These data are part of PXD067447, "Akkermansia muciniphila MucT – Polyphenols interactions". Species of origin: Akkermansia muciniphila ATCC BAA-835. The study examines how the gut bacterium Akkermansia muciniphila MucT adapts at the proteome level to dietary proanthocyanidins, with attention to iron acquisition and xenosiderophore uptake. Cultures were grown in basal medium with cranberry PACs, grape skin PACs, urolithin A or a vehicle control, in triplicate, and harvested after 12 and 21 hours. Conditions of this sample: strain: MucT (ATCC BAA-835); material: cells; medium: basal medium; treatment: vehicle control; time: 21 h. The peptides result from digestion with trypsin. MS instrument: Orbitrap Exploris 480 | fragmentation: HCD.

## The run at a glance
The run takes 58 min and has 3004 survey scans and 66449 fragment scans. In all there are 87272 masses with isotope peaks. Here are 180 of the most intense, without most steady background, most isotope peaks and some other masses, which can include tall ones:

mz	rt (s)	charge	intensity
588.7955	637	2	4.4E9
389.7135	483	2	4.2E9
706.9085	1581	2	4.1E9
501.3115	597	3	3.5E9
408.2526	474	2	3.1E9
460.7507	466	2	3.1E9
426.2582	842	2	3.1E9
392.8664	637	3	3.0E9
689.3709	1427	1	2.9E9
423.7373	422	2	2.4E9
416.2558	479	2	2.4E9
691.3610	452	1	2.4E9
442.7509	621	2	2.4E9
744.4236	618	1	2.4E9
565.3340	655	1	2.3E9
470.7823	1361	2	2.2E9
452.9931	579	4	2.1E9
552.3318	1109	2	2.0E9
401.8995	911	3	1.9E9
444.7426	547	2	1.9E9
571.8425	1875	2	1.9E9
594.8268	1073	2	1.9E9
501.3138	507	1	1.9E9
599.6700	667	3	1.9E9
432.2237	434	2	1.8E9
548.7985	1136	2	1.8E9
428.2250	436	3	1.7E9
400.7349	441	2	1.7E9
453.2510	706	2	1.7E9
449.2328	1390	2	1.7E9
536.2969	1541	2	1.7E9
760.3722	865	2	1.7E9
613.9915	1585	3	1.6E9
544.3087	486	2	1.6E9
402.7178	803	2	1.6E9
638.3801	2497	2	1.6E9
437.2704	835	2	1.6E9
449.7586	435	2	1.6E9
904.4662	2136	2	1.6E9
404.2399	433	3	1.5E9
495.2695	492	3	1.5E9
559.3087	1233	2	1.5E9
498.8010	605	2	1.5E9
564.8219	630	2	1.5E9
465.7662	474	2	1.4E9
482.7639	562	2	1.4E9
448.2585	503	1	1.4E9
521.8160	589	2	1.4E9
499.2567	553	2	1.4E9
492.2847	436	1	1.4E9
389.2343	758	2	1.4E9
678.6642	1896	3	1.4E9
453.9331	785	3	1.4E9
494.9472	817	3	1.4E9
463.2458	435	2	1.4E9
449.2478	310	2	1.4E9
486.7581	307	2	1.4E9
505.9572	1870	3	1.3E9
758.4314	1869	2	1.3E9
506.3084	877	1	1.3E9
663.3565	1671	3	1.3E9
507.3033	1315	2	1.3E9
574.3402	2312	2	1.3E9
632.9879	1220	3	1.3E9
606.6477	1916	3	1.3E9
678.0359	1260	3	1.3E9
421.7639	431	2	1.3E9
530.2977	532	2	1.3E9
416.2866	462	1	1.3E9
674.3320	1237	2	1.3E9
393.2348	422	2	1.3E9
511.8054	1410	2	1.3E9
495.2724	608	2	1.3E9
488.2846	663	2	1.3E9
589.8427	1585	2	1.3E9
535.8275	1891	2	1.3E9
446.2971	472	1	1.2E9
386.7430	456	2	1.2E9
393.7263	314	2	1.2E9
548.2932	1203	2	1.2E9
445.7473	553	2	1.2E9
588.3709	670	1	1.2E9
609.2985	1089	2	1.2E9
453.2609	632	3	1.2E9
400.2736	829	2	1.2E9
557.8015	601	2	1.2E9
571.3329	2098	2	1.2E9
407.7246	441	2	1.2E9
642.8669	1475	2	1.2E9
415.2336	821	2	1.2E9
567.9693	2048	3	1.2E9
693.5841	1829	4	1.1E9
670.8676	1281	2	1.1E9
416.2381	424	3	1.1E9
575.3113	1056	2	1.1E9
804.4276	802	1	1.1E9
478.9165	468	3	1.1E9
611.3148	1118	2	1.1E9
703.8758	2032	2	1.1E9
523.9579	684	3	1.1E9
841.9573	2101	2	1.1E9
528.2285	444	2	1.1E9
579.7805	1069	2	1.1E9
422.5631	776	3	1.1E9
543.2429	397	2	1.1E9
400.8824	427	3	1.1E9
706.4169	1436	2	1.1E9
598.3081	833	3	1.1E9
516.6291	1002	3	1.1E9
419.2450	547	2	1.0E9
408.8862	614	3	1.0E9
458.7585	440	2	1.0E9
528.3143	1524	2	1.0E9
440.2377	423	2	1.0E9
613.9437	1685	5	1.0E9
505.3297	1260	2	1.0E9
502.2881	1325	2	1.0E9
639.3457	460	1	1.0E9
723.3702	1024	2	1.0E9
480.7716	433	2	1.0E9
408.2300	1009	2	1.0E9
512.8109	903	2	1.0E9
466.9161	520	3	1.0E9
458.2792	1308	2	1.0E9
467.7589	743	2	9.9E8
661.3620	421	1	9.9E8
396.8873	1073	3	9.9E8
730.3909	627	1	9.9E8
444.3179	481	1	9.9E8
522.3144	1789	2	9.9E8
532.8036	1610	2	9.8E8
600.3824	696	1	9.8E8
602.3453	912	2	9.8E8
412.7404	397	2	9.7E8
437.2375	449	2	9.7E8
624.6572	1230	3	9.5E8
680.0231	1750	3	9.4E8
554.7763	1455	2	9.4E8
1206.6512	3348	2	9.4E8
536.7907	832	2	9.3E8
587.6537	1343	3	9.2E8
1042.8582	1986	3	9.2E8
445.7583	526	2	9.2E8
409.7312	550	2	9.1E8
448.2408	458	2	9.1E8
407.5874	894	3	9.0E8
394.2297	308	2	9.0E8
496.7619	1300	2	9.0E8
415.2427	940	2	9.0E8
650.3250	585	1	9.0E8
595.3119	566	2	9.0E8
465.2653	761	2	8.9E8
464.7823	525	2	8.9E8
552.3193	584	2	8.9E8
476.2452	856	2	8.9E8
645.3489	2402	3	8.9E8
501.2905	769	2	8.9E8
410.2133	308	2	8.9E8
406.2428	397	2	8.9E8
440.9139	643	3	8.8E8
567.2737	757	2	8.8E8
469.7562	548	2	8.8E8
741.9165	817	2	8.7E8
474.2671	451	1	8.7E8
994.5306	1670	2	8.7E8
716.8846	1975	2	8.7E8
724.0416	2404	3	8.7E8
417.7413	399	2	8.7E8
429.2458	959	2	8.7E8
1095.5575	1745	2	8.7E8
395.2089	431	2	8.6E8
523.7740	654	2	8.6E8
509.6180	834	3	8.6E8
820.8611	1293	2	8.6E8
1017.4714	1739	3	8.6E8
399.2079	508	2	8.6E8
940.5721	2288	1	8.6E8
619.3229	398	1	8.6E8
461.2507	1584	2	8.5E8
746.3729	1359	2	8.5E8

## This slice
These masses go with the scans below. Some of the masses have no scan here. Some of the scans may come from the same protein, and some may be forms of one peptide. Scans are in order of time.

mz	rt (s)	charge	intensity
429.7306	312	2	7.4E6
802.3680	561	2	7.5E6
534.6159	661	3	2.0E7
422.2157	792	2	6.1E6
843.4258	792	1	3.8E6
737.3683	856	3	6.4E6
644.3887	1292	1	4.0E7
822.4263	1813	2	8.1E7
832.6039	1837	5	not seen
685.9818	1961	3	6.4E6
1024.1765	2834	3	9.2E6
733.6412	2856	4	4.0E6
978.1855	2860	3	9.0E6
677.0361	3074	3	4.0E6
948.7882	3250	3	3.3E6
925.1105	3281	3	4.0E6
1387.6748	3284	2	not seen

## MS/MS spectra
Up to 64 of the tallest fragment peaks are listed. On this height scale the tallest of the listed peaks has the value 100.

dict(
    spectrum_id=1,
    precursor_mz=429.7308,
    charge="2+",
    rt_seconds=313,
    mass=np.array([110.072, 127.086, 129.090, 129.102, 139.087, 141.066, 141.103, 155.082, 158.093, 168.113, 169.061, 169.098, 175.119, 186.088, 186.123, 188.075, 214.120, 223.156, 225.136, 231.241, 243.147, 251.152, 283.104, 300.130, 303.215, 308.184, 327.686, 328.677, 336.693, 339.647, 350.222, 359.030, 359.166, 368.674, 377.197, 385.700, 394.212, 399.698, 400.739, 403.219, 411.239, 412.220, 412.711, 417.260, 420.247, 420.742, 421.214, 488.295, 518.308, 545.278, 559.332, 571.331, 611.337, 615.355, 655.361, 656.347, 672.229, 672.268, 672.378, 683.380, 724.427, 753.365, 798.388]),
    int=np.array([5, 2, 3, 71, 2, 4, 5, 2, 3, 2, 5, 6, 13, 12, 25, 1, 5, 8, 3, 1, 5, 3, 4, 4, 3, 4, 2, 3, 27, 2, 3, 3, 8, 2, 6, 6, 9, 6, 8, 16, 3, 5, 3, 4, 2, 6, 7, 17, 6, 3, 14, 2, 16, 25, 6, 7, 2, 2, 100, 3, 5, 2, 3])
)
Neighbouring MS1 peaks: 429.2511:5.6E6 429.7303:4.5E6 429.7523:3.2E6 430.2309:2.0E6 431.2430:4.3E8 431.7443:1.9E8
Sequence: ANNAANRK, secure
Peak assignments: 129.102 y1-18, 158.093 a2, 169.061 b2-17, 186.088 b2, 283.104 b3-17, 300.130 b3, 303.215 y2, 328.677 y6-17^2, 385.700 y7-17^2, 394.212 y7^2, 417.260 y3, 421.214 p-17^2, 488.295 y4, 559.332 y5, 656.347 y6-17
Another precursor seems to contribute: GKGPSQKR, 2+, precursor 429.25. Ions: 175.119 y1, 186.123 b2, 243.147 b3, 518.308 y4, 615.355 y5, 672.378 y6, 683.380 b7

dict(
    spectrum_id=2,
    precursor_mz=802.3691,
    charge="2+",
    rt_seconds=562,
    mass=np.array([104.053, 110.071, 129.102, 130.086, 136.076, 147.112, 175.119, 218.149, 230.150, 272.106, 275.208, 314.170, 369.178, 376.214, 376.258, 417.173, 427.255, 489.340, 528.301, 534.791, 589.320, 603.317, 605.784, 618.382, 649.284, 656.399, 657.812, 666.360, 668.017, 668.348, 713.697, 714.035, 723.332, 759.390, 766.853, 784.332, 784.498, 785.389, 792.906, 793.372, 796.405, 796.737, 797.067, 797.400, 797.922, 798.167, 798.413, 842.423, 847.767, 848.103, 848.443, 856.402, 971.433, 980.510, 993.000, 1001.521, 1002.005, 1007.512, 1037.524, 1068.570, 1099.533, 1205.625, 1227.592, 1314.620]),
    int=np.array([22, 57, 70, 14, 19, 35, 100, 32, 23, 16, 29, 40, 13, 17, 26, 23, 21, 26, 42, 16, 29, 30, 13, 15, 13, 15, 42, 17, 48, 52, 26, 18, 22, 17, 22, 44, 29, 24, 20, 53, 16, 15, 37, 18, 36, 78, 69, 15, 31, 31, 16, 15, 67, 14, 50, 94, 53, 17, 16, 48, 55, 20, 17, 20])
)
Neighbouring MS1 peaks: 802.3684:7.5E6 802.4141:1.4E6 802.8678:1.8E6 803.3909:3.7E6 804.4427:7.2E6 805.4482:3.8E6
Sequence: ASMSQKDTESYSAAK, secure
Peak assignments: 104.053 immonium M, 129.102 y1-18, 130.086 y1-17, 136.076 immonium Y, 147.112 y1, 218.149 y2, 272.106 b3-18, 369.178 y7-18^2, 376.214 y4, 605.784 y11-17^2, 649.284 b12-18^2, 657.812 y12^2, 723.332 y13^2, 766.853 y14^2, 793.372 p-18^2, 856.402 y8, 971.433 y9, 1099.533 y10, 1227.592 y11, 1314.620 y12

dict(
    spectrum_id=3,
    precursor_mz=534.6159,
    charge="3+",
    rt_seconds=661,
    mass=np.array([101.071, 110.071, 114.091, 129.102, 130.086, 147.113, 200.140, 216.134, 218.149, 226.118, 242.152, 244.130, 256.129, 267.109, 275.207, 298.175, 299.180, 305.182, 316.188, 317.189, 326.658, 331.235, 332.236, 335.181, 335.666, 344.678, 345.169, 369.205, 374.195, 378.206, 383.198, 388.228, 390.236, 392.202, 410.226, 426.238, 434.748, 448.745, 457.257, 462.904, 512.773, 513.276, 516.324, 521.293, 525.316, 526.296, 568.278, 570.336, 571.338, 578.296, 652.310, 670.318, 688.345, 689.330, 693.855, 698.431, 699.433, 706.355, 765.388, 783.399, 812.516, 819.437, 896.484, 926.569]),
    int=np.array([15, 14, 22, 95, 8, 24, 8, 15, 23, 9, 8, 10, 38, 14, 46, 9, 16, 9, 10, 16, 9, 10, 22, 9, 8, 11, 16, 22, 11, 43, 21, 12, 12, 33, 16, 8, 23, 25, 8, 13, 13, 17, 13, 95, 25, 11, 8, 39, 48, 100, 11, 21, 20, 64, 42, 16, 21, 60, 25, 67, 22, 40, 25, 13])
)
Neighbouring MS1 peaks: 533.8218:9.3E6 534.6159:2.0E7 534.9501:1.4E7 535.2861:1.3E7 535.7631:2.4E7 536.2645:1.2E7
Sequence: SKHESTLLQGMDKK, secure
Peak assignments: 101.071 immonium Q, 110.071 immonium H, 129.102 y1-18, 130.086 y1-17, 147.113 y1, 216.134 b2, 242.152 internal LQ, 244.130 internal DK, 267.109 internal HE, 275.207 y2, 326.658 b6-18^2, 335.181 b3-18, 344.678 y6-18^2, 345.169 y6-17^2, 383.198 b7-18^2, 390.236 y3, 392.202 b7^2, 410.226 y7^2, 448.745 b8^2, 462.904 y12^3, 512.773 b9^2, 578.296 y5, 652.310 b6-18, 670.318 b6, 688.345 y6-18, 689.330 y6-17, 693.855 y12^2, 706.355 y6, 765.388 b7-18, 783.399 b7, 819.437 y7, 896.484 b8

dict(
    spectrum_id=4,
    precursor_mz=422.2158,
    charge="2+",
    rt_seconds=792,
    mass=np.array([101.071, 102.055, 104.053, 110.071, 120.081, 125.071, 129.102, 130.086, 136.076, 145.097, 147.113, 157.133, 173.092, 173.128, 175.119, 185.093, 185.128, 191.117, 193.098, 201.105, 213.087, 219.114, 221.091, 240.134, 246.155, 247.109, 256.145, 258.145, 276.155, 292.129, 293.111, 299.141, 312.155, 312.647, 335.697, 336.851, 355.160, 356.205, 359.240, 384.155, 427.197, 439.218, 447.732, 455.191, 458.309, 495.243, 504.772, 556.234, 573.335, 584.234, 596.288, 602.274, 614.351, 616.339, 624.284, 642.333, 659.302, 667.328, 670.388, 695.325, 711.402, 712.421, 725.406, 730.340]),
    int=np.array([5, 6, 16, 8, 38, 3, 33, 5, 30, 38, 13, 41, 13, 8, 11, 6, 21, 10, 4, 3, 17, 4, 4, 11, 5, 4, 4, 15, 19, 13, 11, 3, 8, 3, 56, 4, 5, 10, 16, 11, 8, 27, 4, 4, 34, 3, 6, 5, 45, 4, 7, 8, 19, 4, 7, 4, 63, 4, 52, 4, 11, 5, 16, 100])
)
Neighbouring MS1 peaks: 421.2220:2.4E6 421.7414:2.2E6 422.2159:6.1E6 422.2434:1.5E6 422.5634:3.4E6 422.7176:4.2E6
Sequence: IAGYYEK, secure
Peak assignments: 102.055 immonium E, 129.102 y1-18, 130.086 y1-17, 136.076 immonium Y, 147.113 y1, 157.133 a2, 185.128 b2, 258.145 y2-18, 276.155 y2, 292.129 internal AGY, 384.155 internal GYY, 439.218 y3, 455.191 internal AGYY, 659.302 y5, 730.340 y6

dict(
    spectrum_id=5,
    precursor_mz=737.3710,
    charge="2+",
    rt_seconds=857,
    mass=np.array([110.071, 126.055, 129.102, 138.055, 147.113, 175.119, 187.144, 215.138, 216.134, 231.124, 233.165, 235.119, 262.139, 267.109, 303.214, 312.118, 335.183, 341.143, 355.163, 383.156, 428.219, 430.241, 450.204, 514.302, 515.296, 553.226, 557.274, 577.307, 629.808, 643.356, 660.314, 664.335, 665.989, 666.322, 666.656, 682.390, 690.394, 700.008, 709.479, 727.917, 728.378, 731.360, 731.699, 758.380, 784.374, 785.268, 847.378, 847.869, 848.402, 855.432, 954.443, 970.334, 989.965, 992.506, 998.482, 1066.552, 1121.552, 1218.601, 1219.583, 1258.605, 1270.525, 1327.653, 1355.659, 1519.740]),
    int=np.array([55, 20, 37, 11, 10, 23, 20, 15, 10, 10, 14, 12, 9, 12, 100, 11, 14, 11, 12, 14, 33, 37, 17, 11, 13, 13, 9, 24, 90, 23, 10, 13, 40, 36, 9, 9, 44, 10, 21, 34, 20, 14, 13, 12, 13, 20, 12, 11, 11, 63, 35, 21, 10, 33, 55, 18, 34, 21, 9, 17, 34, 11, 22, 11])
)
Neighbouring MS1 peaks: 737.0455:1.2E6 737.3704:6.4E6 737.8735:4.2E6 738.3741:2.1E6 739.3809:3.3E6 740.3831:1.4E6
Against scan 3, this peptide measures about 128.10 Da lighter. Recurring here: that scan's b2 and y1. Shifted by that mass, divided by the ion's charge: that scan's y3 to 262.139 (y2 here), y5 to 450.204 (y4 here), y12^2 to 629.808 (y11^2 here).
Sequence: SKHESTLLQGMDK, secure
Peak assignments: 110.071 immonium H, 129.102 y1-18, 147.113 y1, 216.134 b2, 262.139 y2, 335.183 b3-18, 450.204 y4, 629.808 y11^2, 992.506 y9, 1121.552 y10, 1258.605 y11
Another precursor seems to contribute: LTPELREEYSHPDQPDKR, 3+, precursor 737.37. Ions: 175.119 y1, 215.138 b2, 303.214 y2, 515.296 y4, 643.356 y5, 758.380 y6, 855.432 y7, 1218.601 b10, 1355.659 b11

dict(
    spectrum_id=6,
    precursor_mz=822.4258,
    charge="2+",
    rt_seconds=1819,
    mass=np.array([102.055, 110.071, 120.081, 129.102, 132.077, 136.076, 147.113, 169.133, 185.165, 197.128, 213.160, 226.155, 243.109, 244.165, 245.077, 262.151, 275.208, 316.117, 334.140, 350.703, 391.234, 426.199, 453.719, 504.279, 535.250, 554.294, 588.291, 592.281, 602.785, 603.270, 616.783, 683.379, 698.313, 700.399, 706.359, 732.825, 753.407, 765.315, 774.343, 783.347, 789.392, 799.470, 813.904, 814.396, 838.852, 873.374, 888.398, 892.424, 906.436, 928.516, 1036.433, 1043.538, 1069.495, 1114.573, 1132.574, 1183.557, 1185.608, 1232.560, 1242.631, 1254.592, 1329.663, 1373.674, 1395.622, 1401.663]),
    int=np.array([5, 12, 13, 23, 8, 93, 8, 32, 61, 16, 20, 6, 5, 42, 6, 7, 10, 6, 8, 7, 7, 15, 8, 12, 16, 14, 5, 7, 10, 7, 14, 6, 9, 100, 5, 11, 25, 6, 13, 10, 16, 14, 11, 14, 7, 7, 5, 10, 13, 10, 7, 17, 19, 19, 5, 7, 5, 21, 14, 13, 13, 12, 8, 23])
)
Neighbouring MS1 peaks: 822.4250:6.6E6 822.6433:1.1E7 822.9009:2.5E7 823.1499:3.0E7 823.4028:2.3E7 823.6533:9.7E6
Sequence: SK[Acetyl]HESTLLQGMDKK, outside chance
Peak assignments: 102.055 immonium E, 110.071 immonium H, 129.102 y1-18, 147.113 y1, 275.208 y2, 706.359 y6, 813.904 p-17^2, 1254.592 b11
Another precursor seems to contribute: IVPVSGVEHAEYYYSTYSGAADEVPVNDKK, 4+, precursor 822.65. Ions: 213.160 b2, 504.279 y4, 700.399 y6, 799.470 y7, 928.516 y8, 1043.538 y9, 1114.573 y10, 1185.608 y11, 1242.631 y12, 1329.663 y13

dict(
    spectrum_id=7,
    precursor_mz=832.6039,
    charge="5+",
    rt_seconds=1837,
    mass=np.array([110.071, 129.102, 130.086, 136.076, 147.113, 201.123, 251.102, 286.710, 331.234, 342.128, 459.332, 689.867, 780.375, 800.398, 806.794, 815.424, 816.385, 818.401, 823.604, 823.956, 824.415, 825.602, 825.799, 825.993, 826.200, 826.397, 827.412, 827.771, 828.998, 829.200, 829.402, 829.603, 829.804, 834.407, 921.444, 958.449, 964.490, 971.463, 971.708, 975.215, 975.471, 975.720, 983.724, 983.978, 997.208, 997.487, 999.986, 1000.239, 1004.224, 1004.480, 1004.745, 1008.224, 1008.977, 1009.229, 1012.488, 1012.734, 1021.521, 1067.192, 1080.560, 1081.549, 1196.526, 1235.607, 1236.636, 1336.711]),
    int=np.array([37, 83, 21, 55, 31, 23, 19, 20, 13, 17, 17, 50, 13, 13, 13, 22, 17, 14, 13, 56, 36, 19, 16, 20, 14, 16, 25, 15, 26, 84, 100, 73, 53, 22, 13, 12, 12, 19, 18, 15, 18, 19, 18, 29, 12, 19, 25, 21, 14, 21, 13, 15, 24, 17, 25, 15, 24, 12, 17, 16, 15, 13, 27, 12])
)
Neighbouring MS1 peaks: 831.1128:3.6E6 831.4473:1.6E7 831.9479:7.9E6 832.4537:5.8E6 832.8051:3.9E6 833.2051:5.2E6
Sequence: no reliable match

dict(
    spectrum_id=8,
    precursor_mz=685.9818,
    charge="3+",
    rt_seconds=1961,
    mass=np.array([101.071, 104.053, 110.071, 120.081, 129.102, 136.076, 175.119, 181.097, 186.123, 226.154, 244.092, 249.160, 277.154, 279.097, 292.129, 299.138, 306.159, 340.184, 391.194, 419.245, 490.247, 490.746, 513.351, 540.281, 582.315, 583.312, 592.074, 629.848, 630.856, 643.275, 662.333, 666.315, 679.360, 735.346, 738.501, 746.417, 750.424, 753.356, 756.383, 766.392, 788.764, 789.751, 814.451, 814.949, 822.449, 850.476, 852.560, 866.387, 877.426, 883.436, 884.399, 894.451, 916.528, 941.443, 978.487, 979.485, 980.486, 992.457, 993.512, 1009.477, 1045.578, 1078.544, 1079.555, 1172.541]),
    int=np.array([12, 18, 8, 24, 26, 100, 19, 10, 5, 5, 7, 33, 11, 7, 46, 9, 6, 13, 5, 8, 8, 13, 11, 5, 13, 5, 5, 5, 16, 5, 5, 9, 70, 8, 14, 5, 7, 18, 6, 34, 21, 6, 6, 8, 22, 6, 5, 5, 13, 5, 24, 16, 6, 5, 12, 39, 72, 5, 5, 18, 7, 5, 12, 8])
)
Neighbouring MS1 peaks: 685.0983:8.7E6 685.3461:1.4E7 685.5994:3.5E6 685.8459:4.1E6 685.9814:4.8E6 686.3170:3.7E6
Sequence: FGKFDASMYDQSPYLMR, secure
Peak assignments: 101.071 immonium Q, 104.053 immonium M, 120.081 immonium F, 136.076 immonium Y, 175.119 y1, 186.123 internal GK, 244.092 internal DQ, 249.160 internal YL-28, 277.154 internal YL, 279.097 internal YD, 306.159 y2, 340.184 y5^2, 391.194 internal KFD, 419.245 y3, 662.333 y5-17, 679.360 y5, 735.346 b7-18, 753.356 b7, 766.392 y6, 866.387 b8-18, 877.426 y7-17, 884.399 b8, 894.451 y7, 992.457 y8-17, 1009.477 y8, 1172.541 y9

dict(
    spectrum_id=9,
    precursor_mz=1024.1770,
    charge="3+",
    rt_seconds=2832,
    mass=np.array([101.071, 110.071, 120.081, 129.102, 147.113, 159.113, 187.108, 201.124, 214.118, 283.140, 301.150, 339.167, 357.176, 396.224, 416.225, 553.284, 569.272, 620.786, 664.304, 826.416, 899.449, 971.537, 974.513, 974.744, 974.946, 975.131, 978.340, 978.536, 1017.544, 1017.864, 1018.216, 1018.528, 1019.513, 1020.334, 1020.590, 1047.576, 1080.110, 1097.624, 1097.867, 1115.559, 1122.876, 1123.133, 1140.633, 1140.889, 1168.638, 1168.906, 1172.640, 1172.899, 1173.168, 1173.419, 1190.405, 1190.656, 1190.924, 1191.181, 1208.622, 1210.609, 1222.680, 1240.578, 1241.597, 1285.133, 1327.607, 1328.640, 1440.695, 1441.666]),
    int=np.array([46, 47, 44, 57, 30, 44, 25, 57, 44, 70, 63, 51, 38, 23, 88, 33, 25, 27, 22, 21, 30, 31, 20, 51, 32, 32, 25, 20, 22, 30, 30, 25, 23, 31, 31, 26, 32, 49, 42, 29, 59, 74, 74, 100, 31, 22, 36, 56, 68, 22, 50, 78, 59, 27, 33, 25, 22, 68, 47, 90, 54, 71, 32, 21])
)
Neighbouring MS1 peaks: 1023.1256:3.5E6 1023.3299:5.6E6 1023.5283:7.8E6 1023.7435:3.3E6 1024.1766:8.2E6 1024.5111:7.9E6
Sequence: VNSISPGWIDTGVFGVLSPEDAFQHPSGR selected as M+1, probable
Peak assignments: 101.071 immonium Q, 110.071 immonium H, 120.081 immonium F, 214.118 b2, 283.140 b3-18, 301.150 b3, 396.224 b4-18, 416.225 y4, 553.284 y5, 569.272 internal PGWID, 620.786 y11^2, 664.304 y12^2, 899.449 y8, 1240.578 y11, 1285.133 y24^2, 1327.607 y12, 1328.640 y25^2, 1440.695 y13

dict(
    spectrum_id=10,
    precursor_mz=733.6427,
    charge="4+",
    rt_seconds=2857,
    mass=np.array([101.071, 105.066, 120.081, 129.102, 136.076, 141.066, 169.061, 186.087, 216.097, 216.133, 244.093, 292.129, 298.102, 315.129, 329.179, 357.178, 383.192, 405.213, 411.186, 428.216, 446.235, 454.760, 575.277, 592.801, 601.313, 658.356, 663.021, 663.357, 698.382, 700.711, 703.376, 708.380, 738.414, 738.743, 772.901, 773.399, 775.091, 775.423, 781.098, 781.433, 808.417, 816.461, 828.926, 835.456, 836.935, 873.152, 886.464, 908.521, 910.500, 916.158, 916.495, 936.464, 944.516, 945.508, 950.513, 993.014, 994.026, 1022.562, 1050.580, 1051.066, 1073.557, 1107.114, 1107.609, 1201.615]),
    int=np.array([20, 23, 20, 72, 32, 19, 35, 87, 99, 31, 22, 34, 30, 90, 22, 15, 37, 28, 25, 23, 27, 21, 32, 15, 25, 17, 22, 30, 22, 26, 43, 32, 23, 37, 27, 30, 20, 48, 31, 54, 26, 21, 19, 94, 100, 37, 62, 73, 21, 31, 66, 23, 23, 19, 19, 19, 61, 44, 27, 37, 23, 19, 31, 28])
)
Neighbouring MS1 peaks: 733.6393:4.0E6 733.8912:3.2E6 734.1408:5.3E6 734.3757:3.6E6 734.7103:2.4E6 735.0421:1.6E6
Sequence: ANELYQLISKVGAETIQEQIKESSPR, favoured; alternatively ANELYQLISKVGAETIQEQLKESSPR, outside chance
Peak assignments, assuming the first: 101.071 immonium Q, 136.076 immonium Y, 169.061 b2-17, 186.087 b2, 216.097 internal NE-28, 216.133 internal SK, 244.093 internal NE, 292.129 internal YQ, 298.102 b3-17, 315.129 b3, 357.178 internal NEL, 405.213 internal LYQ, 411.186 b4-17, 428.216 b4, 446.235 y4, 575.277 y5, 592.801 y10-17^2, 601.313 y10^2, 663.021 y18^3, 663.357 y18^3 13C, 700.711 y19^3, 703.376 y6, 708.380 y12^2, 738.414 y20^3, 738.743 y20^3 13C, 772.901 y13^2, 773.399 y13^2 13C, 781.098 y21^3, 781.433 y21^3 13C, 808.417 y14^2, 816.461 y7, 835.456 y22^3, 836.935 y15^2, 873.152 y23^3, 886.464 y16^2, 916.158 y24^3, 916.495 y24^3 13C, 944.516 y8, 945.508 b8, 950.513 y17^2, 994.026 y18^2, 1050.580 y19^2, 1073.557 y9, 1107.114 y20^2, 1107.609 y20^2 13C, 1201.615 y10

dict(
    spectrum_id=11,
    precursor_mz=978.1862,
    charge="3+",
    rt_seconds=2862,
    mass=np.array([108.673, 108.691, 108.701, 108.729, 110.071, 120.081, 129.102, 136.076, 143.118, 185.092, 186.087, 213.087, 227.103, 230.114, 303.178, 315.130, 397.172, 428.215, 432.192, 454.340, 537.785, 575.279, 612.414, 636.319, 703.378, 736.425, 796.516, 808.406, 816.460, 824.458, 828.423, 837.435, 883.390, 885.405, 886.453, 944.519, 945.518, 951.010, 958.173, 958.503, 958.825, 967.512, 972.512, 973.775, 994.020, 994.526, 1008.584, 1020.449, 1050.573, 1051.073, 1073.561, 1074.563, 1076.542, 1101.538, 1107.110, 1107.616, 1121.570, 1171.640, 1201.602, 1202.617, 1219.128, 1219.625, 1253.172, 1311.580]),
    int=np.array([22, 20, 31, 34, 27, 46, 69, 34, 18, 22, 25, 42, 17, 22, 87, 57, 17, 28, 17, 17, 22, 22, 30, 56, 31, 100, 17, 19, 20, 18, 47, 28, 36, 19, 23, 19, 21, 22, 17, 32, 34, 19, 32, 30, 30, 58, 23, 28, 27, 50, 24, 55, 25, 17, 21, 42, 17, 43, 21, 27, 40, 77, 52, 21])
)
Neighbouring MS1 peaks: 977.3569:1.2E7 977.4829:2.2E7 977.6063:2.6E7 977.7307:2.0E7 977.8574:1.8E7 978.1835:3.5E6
Sequence: ANELYQLISKVGAETIQ[Deamidated]EQIKESSPR, probable
Peak assignments: 136.076 immonium Y, 186.087 b2, 315.130 b3, 428.215 b4, 575.279 y5, 703.378 y6, 816.460 y7, 828.423 y15-18^2, 837.435 y15^2, 944.519 y8, 945.518 b8, 951.010 y17^2, 972.512 p-17^3, 994.526 y18^2, 1051.073 y19^2, 1073.561 y9, 1107.616 y20^2, 1171.640 y21^2, 1202.617 y10, 1253.172 y22^2

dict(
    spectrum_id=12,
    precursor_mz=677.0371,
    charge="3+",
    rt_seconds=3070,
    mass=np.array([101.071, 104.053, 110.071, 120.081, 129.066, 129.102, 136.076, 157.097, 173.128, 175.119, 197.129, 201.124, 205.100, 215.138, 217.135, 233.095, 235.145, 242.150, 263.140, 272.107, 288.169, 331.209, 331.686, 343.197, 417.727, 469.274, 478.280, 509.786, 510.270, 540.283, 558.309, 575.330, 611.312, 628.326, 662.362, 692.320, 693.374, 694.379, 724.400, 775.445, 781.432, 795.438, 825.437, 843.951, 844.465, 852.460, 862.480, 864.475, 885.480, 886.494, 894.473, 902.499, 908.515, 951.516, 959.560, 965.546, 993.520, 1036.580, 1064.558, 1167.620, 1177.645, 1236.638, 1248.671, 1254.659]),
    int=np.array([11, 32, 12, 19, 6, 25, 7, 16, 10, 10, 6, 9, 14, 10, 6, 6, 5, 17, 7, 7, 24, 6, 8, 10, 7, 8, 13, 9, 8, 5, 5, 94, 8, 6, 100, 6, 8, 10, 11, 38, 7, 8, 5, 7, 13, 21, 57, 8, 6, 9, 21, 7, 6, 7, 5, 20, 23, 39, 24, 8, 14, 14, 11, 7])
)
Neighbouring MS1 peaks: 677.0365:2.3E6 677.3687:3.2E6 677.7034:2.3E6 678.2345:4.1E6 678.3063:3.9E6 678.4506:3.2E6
Sequence: GALTSLTHALAMSLSPFGVR, secure
Peak assignments: 101.071 a2, 104.053 immonium M, 110.071 immonium H, 120.081 immonium F, 129.066 b2, 129.102 internal GV-28, 157.097 internal GV, 173.128 internal SL-28, 175.119 y1, 197.129 internal LT-18, 201.124 internal SL, 215.138 internal LT, 242.150 b3, 288.169 y5^2, 331.209 y3, 331.686 y6^2, 343.197 b4, 417.727 b9-18^2, 478.280 y4, 509.786 b11-18^2, 558.309 y5-17, 575.330 y5, 662.362 y6, 693.374 y13^2, 775.445 y7, 781.432 b8, 843.951 y16^2, 844.465 y8-18, 852.460 b9, 862.480 y8, 885.480 y17-18^2, 894.473 y17^2, 965.546 b10, 993.520 y9, 1036.580 b11, 1064.558 y10, 1167.620 b12, 1177.645 y11, 1236.638 b13-18, 1248.671 y12, 1254.659 b13

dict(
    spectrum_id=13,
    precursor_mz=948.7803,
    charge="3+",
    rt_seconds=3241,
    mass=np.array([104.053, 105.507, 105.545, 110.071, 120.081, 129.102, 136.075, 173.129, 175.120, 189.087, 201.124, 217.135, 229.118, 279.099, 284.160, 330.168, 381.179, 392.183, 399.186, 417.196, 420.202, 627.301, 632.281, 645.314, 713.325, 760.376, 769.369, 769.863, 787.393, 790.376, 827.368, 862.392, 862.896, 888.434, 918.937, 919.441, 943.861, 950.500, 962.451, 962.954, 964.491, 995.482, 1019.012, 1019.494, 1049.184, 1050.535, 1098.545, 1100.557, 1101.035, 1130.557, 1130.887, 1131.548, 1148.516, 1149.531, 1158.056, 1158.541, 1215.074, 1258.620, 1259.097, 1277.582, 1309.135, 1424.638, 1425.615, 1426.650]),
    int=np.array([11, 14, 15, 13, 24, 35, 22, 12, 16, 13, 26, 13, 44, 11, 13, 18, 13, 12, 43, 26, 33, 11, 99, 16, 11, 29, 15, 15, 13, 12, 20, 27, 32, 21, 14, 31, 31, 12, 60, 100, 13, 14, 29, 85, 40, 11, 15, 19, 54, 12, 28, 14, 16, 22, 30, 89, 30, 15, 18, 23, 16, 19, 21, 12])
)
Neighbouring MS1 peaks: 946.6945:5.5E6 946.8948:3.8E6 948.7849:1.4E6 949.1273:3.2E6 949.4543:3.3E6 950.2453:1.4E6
Sequence: LDTSLDYLSLADLFEEMQKPDC[Propionamide]AR, uncertain
Peak assignments: 104.053 immonium M, 120.081 immonium F, 136.075 immonium Y, 175.120 y1, 189.087 internal TS, 201.124 a2, 229.118 b2, 279.099 internal DY, 330.168 b3, 392.183 internal LDY, 399.186 b4-18, 417.196 b4, 420.202 y3, 627.301 b6-18, 632.281 y5, 645.314 b6, 760.376 y6, 769.369 y12^2, 790.376 b7-18, 862.392 y14^2, 862.896 y14^2 13C, 888.434 y7, 918.937 y15^2, 919.441 y15^2 13C, 962.451 y16^2, 962.954 y16^2 13C, 1019.012 y17^2, 1019.494 y8, 1098.545 b19-17^2, 1148.516 y9, 1149.531 y19-17^2, 1158.056 y19^2, 1277.582 y10, 1424.638 y11

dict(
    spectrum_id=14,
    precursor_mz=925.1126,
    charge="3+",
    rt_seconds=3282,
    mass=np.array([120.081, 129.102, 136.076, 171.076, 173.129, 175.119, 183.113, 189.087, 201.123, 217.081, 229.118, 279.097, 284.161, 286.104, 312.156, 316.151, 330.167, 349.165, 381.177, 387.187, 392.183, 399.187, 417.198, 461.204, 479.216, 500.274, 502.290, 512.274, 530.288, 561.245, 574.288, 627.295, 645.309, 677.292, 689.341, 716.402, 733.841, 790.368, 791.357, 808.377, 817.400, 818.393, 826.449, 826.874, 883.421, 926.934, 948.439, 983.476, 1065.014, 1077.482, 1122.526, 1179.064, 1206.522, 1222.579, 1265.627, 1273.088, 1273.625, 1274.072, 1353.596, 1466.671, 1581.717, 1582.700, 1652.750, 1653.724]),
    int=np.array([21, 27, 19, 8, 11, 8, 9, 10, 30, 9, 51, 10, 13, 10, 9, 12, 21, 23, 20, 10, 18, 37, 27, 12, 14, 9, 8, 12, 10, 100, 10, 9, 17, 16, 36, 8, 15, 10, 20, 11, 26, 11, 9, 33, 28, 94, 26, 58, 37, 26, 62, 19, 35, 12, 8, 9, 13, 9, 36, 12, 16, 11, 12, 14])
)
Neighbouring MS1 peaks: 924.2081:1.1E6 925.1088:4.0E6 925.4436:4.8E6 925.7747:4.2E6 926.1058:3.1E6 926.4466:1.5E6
Sequence: LDTSLDYLSLADLFEEMQKPDCAR, secure
Peak assignments: 120.081 immonium F, 136.076 immonium Y, 171.076 internal TS-18, 175.119 y1, 189.087 internal TS, 201.123 a2, 217.081 internal DT, 229.118 b2, 279.097 internal DY, 312.156 b3-18, 316.151 internal SLD, 330.167 b3, 349.165 y3, 387.187 internal SLAD, 392.183 internal LDY, 399.187 b4-18, 417.198 b4, 479.216 internal SLDY, 502.290 a5, 512.274 b5-18, 530.288 b5, 561.245 y5, 627.295 b6-18, 645.309 b6, 689.341 y6, 733.841 y12^2, 790.368 b7-18, 791.357 y13^2, 808.377 b7, 817.400 y7, 826.874 y14^2, 883.421 y15^2, 926.934 y16^2, 948.439 y8, 983.476 y17^2, 1065.014 y18^2, 1077.482 y9, 1122.526 y19^2, 1179.064 y20^2, 1206.522 y10, 1222.579 y21^2, 1273.088 y22^2, 1353.596 y11, 1466.671 y12, 1581.717 y13, 1652.750 y14

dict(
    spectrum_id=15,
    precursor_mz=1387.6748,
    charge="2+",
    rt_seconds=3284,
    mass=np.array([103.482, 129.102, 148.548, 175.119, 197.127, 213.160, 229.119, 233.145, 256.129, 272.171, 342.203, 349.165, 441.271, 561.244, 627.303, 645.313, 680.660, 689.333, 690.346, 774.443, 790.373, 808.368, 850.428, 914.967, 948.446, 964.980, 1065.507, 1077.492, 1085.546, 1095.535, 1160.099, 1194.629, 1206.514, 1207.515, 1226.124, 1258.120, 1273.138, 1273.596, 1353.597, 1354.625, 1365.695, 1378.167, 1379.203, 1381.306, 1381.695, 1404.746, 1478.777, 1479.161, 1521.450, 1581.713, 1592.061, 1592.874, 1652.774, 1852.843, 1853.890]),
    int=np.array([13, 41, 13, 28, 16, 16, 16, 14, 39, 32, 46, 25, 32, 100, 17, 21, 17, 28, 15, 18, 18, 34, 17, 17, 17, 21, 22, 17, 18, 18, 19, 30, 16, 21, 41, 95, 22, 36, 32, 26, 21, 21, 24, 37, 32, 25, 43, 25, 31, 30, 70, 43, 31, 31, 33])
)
Sequence: LDTSLDYLSLADLFEEMQKPDCAR selected as M+1, probable
Peak assignments: 175.119 y1, 229.119 b2, 349.165 y3, 561.244 y5, 627.303 b6-18, 645.313 b6, 689.333 y6, 790.373 b7-18, 808.368 b7, 948.446 y8, 1077.492 y9, 1206.514 y10, 1207.515 y10 13C, 1353.597 y11, 1378.167 p-18^2, 1581.713 y13, 1852.843 y16

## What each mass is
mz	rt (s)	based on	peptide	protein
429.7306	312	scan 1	ANNAANRK	Transglutaminase-like domain-containing protein (B2UQ69)
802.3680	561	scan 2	ASMSQKDTESYSAAK	Short-chain dehydrogenase/reductase SDR (B2UMC4)
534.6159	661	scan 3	SKHESTLLQGMDKK	Transglutaminase-like domain-containing protein (B2UQ69)
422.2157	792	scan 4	IAGYYEK	Transglutaminase-like domain-containing protein (B2UQ69)
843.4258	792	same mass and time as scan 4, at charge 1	IAGYYEK	Transglutaminase-like domain-containing protein (B2UQ69)
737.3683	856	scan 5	SKHESTLLQGMDK	Transglutaminase-like domain-containing protein (B2UQ69)
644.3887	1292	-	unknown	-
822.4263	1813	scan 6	SK[Acetyl]HESTLLQGMDKK (only a guess)	Transglutaminase-like domain-containing protein (B2UQ69), if the peptide is right
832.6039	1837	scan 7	unknown	-
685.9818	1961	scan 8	FGKFDASMYDQSPYLMR	Transglutaminase-like domain-containing protein (B2UQ69)
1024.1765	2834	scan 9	VNSISPGWIDTGVFGVLSPEDAFQHPSGR selected as M+1	Short-chain dehydrogenase/reductase SDR (B2UMC4)
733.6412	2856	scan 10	ANELYQLISKVGAETIQEQIKESSPR (I or L uncertain)	Transglutaminase-like domain-containing protein (B2UQ69)
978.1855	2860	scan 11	ANELYQLISKVGAETIQ[Deamidated]EQIKESSPR	Transglutaminase-like domain-containing protein (B2UQ69)
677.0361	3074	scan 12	GALTSLTHALAMSLSPFGVR	Short-chain dehydrogenase/reductase SDR (B2UMC4)
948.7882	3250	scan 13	LDTSLDYLSLADLFEEMQKPDC[Propionamide]AR (only a guess)	Transglutaminase-like domain-containing protein (B2UQ69), if the peptide is right
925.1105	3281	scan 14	LDTSLDYLSLADLFEEMQKPDCAR	Transglutaminase-like domain-containing protein (B2UQ69)
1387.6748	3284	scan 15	LDTSLDYLSLADLFEEMQKPDCAR selected as M+1	Transglutaminase-like domain-containing protein (B2UQ69)

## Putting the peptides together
- Scans 1, 3, 4, 5, 8, 10, 11, 14 and 15: 7 peptides of Transglutaminase-like domain-containing protein (Amuc_0769, B2UQ69). These scans cover residues 149-156, 192-234, 477-490, 496-519 and 707-713 of its 742 residues. Scans 6 and 13 may belong here too.
- Scans 2, 9 and 12: 3 peptides of Short-chain dehydrogenase/reductase SDR (Amuc_0230, B2UMC4). These scans cover residues 143-206 of its 261 residues.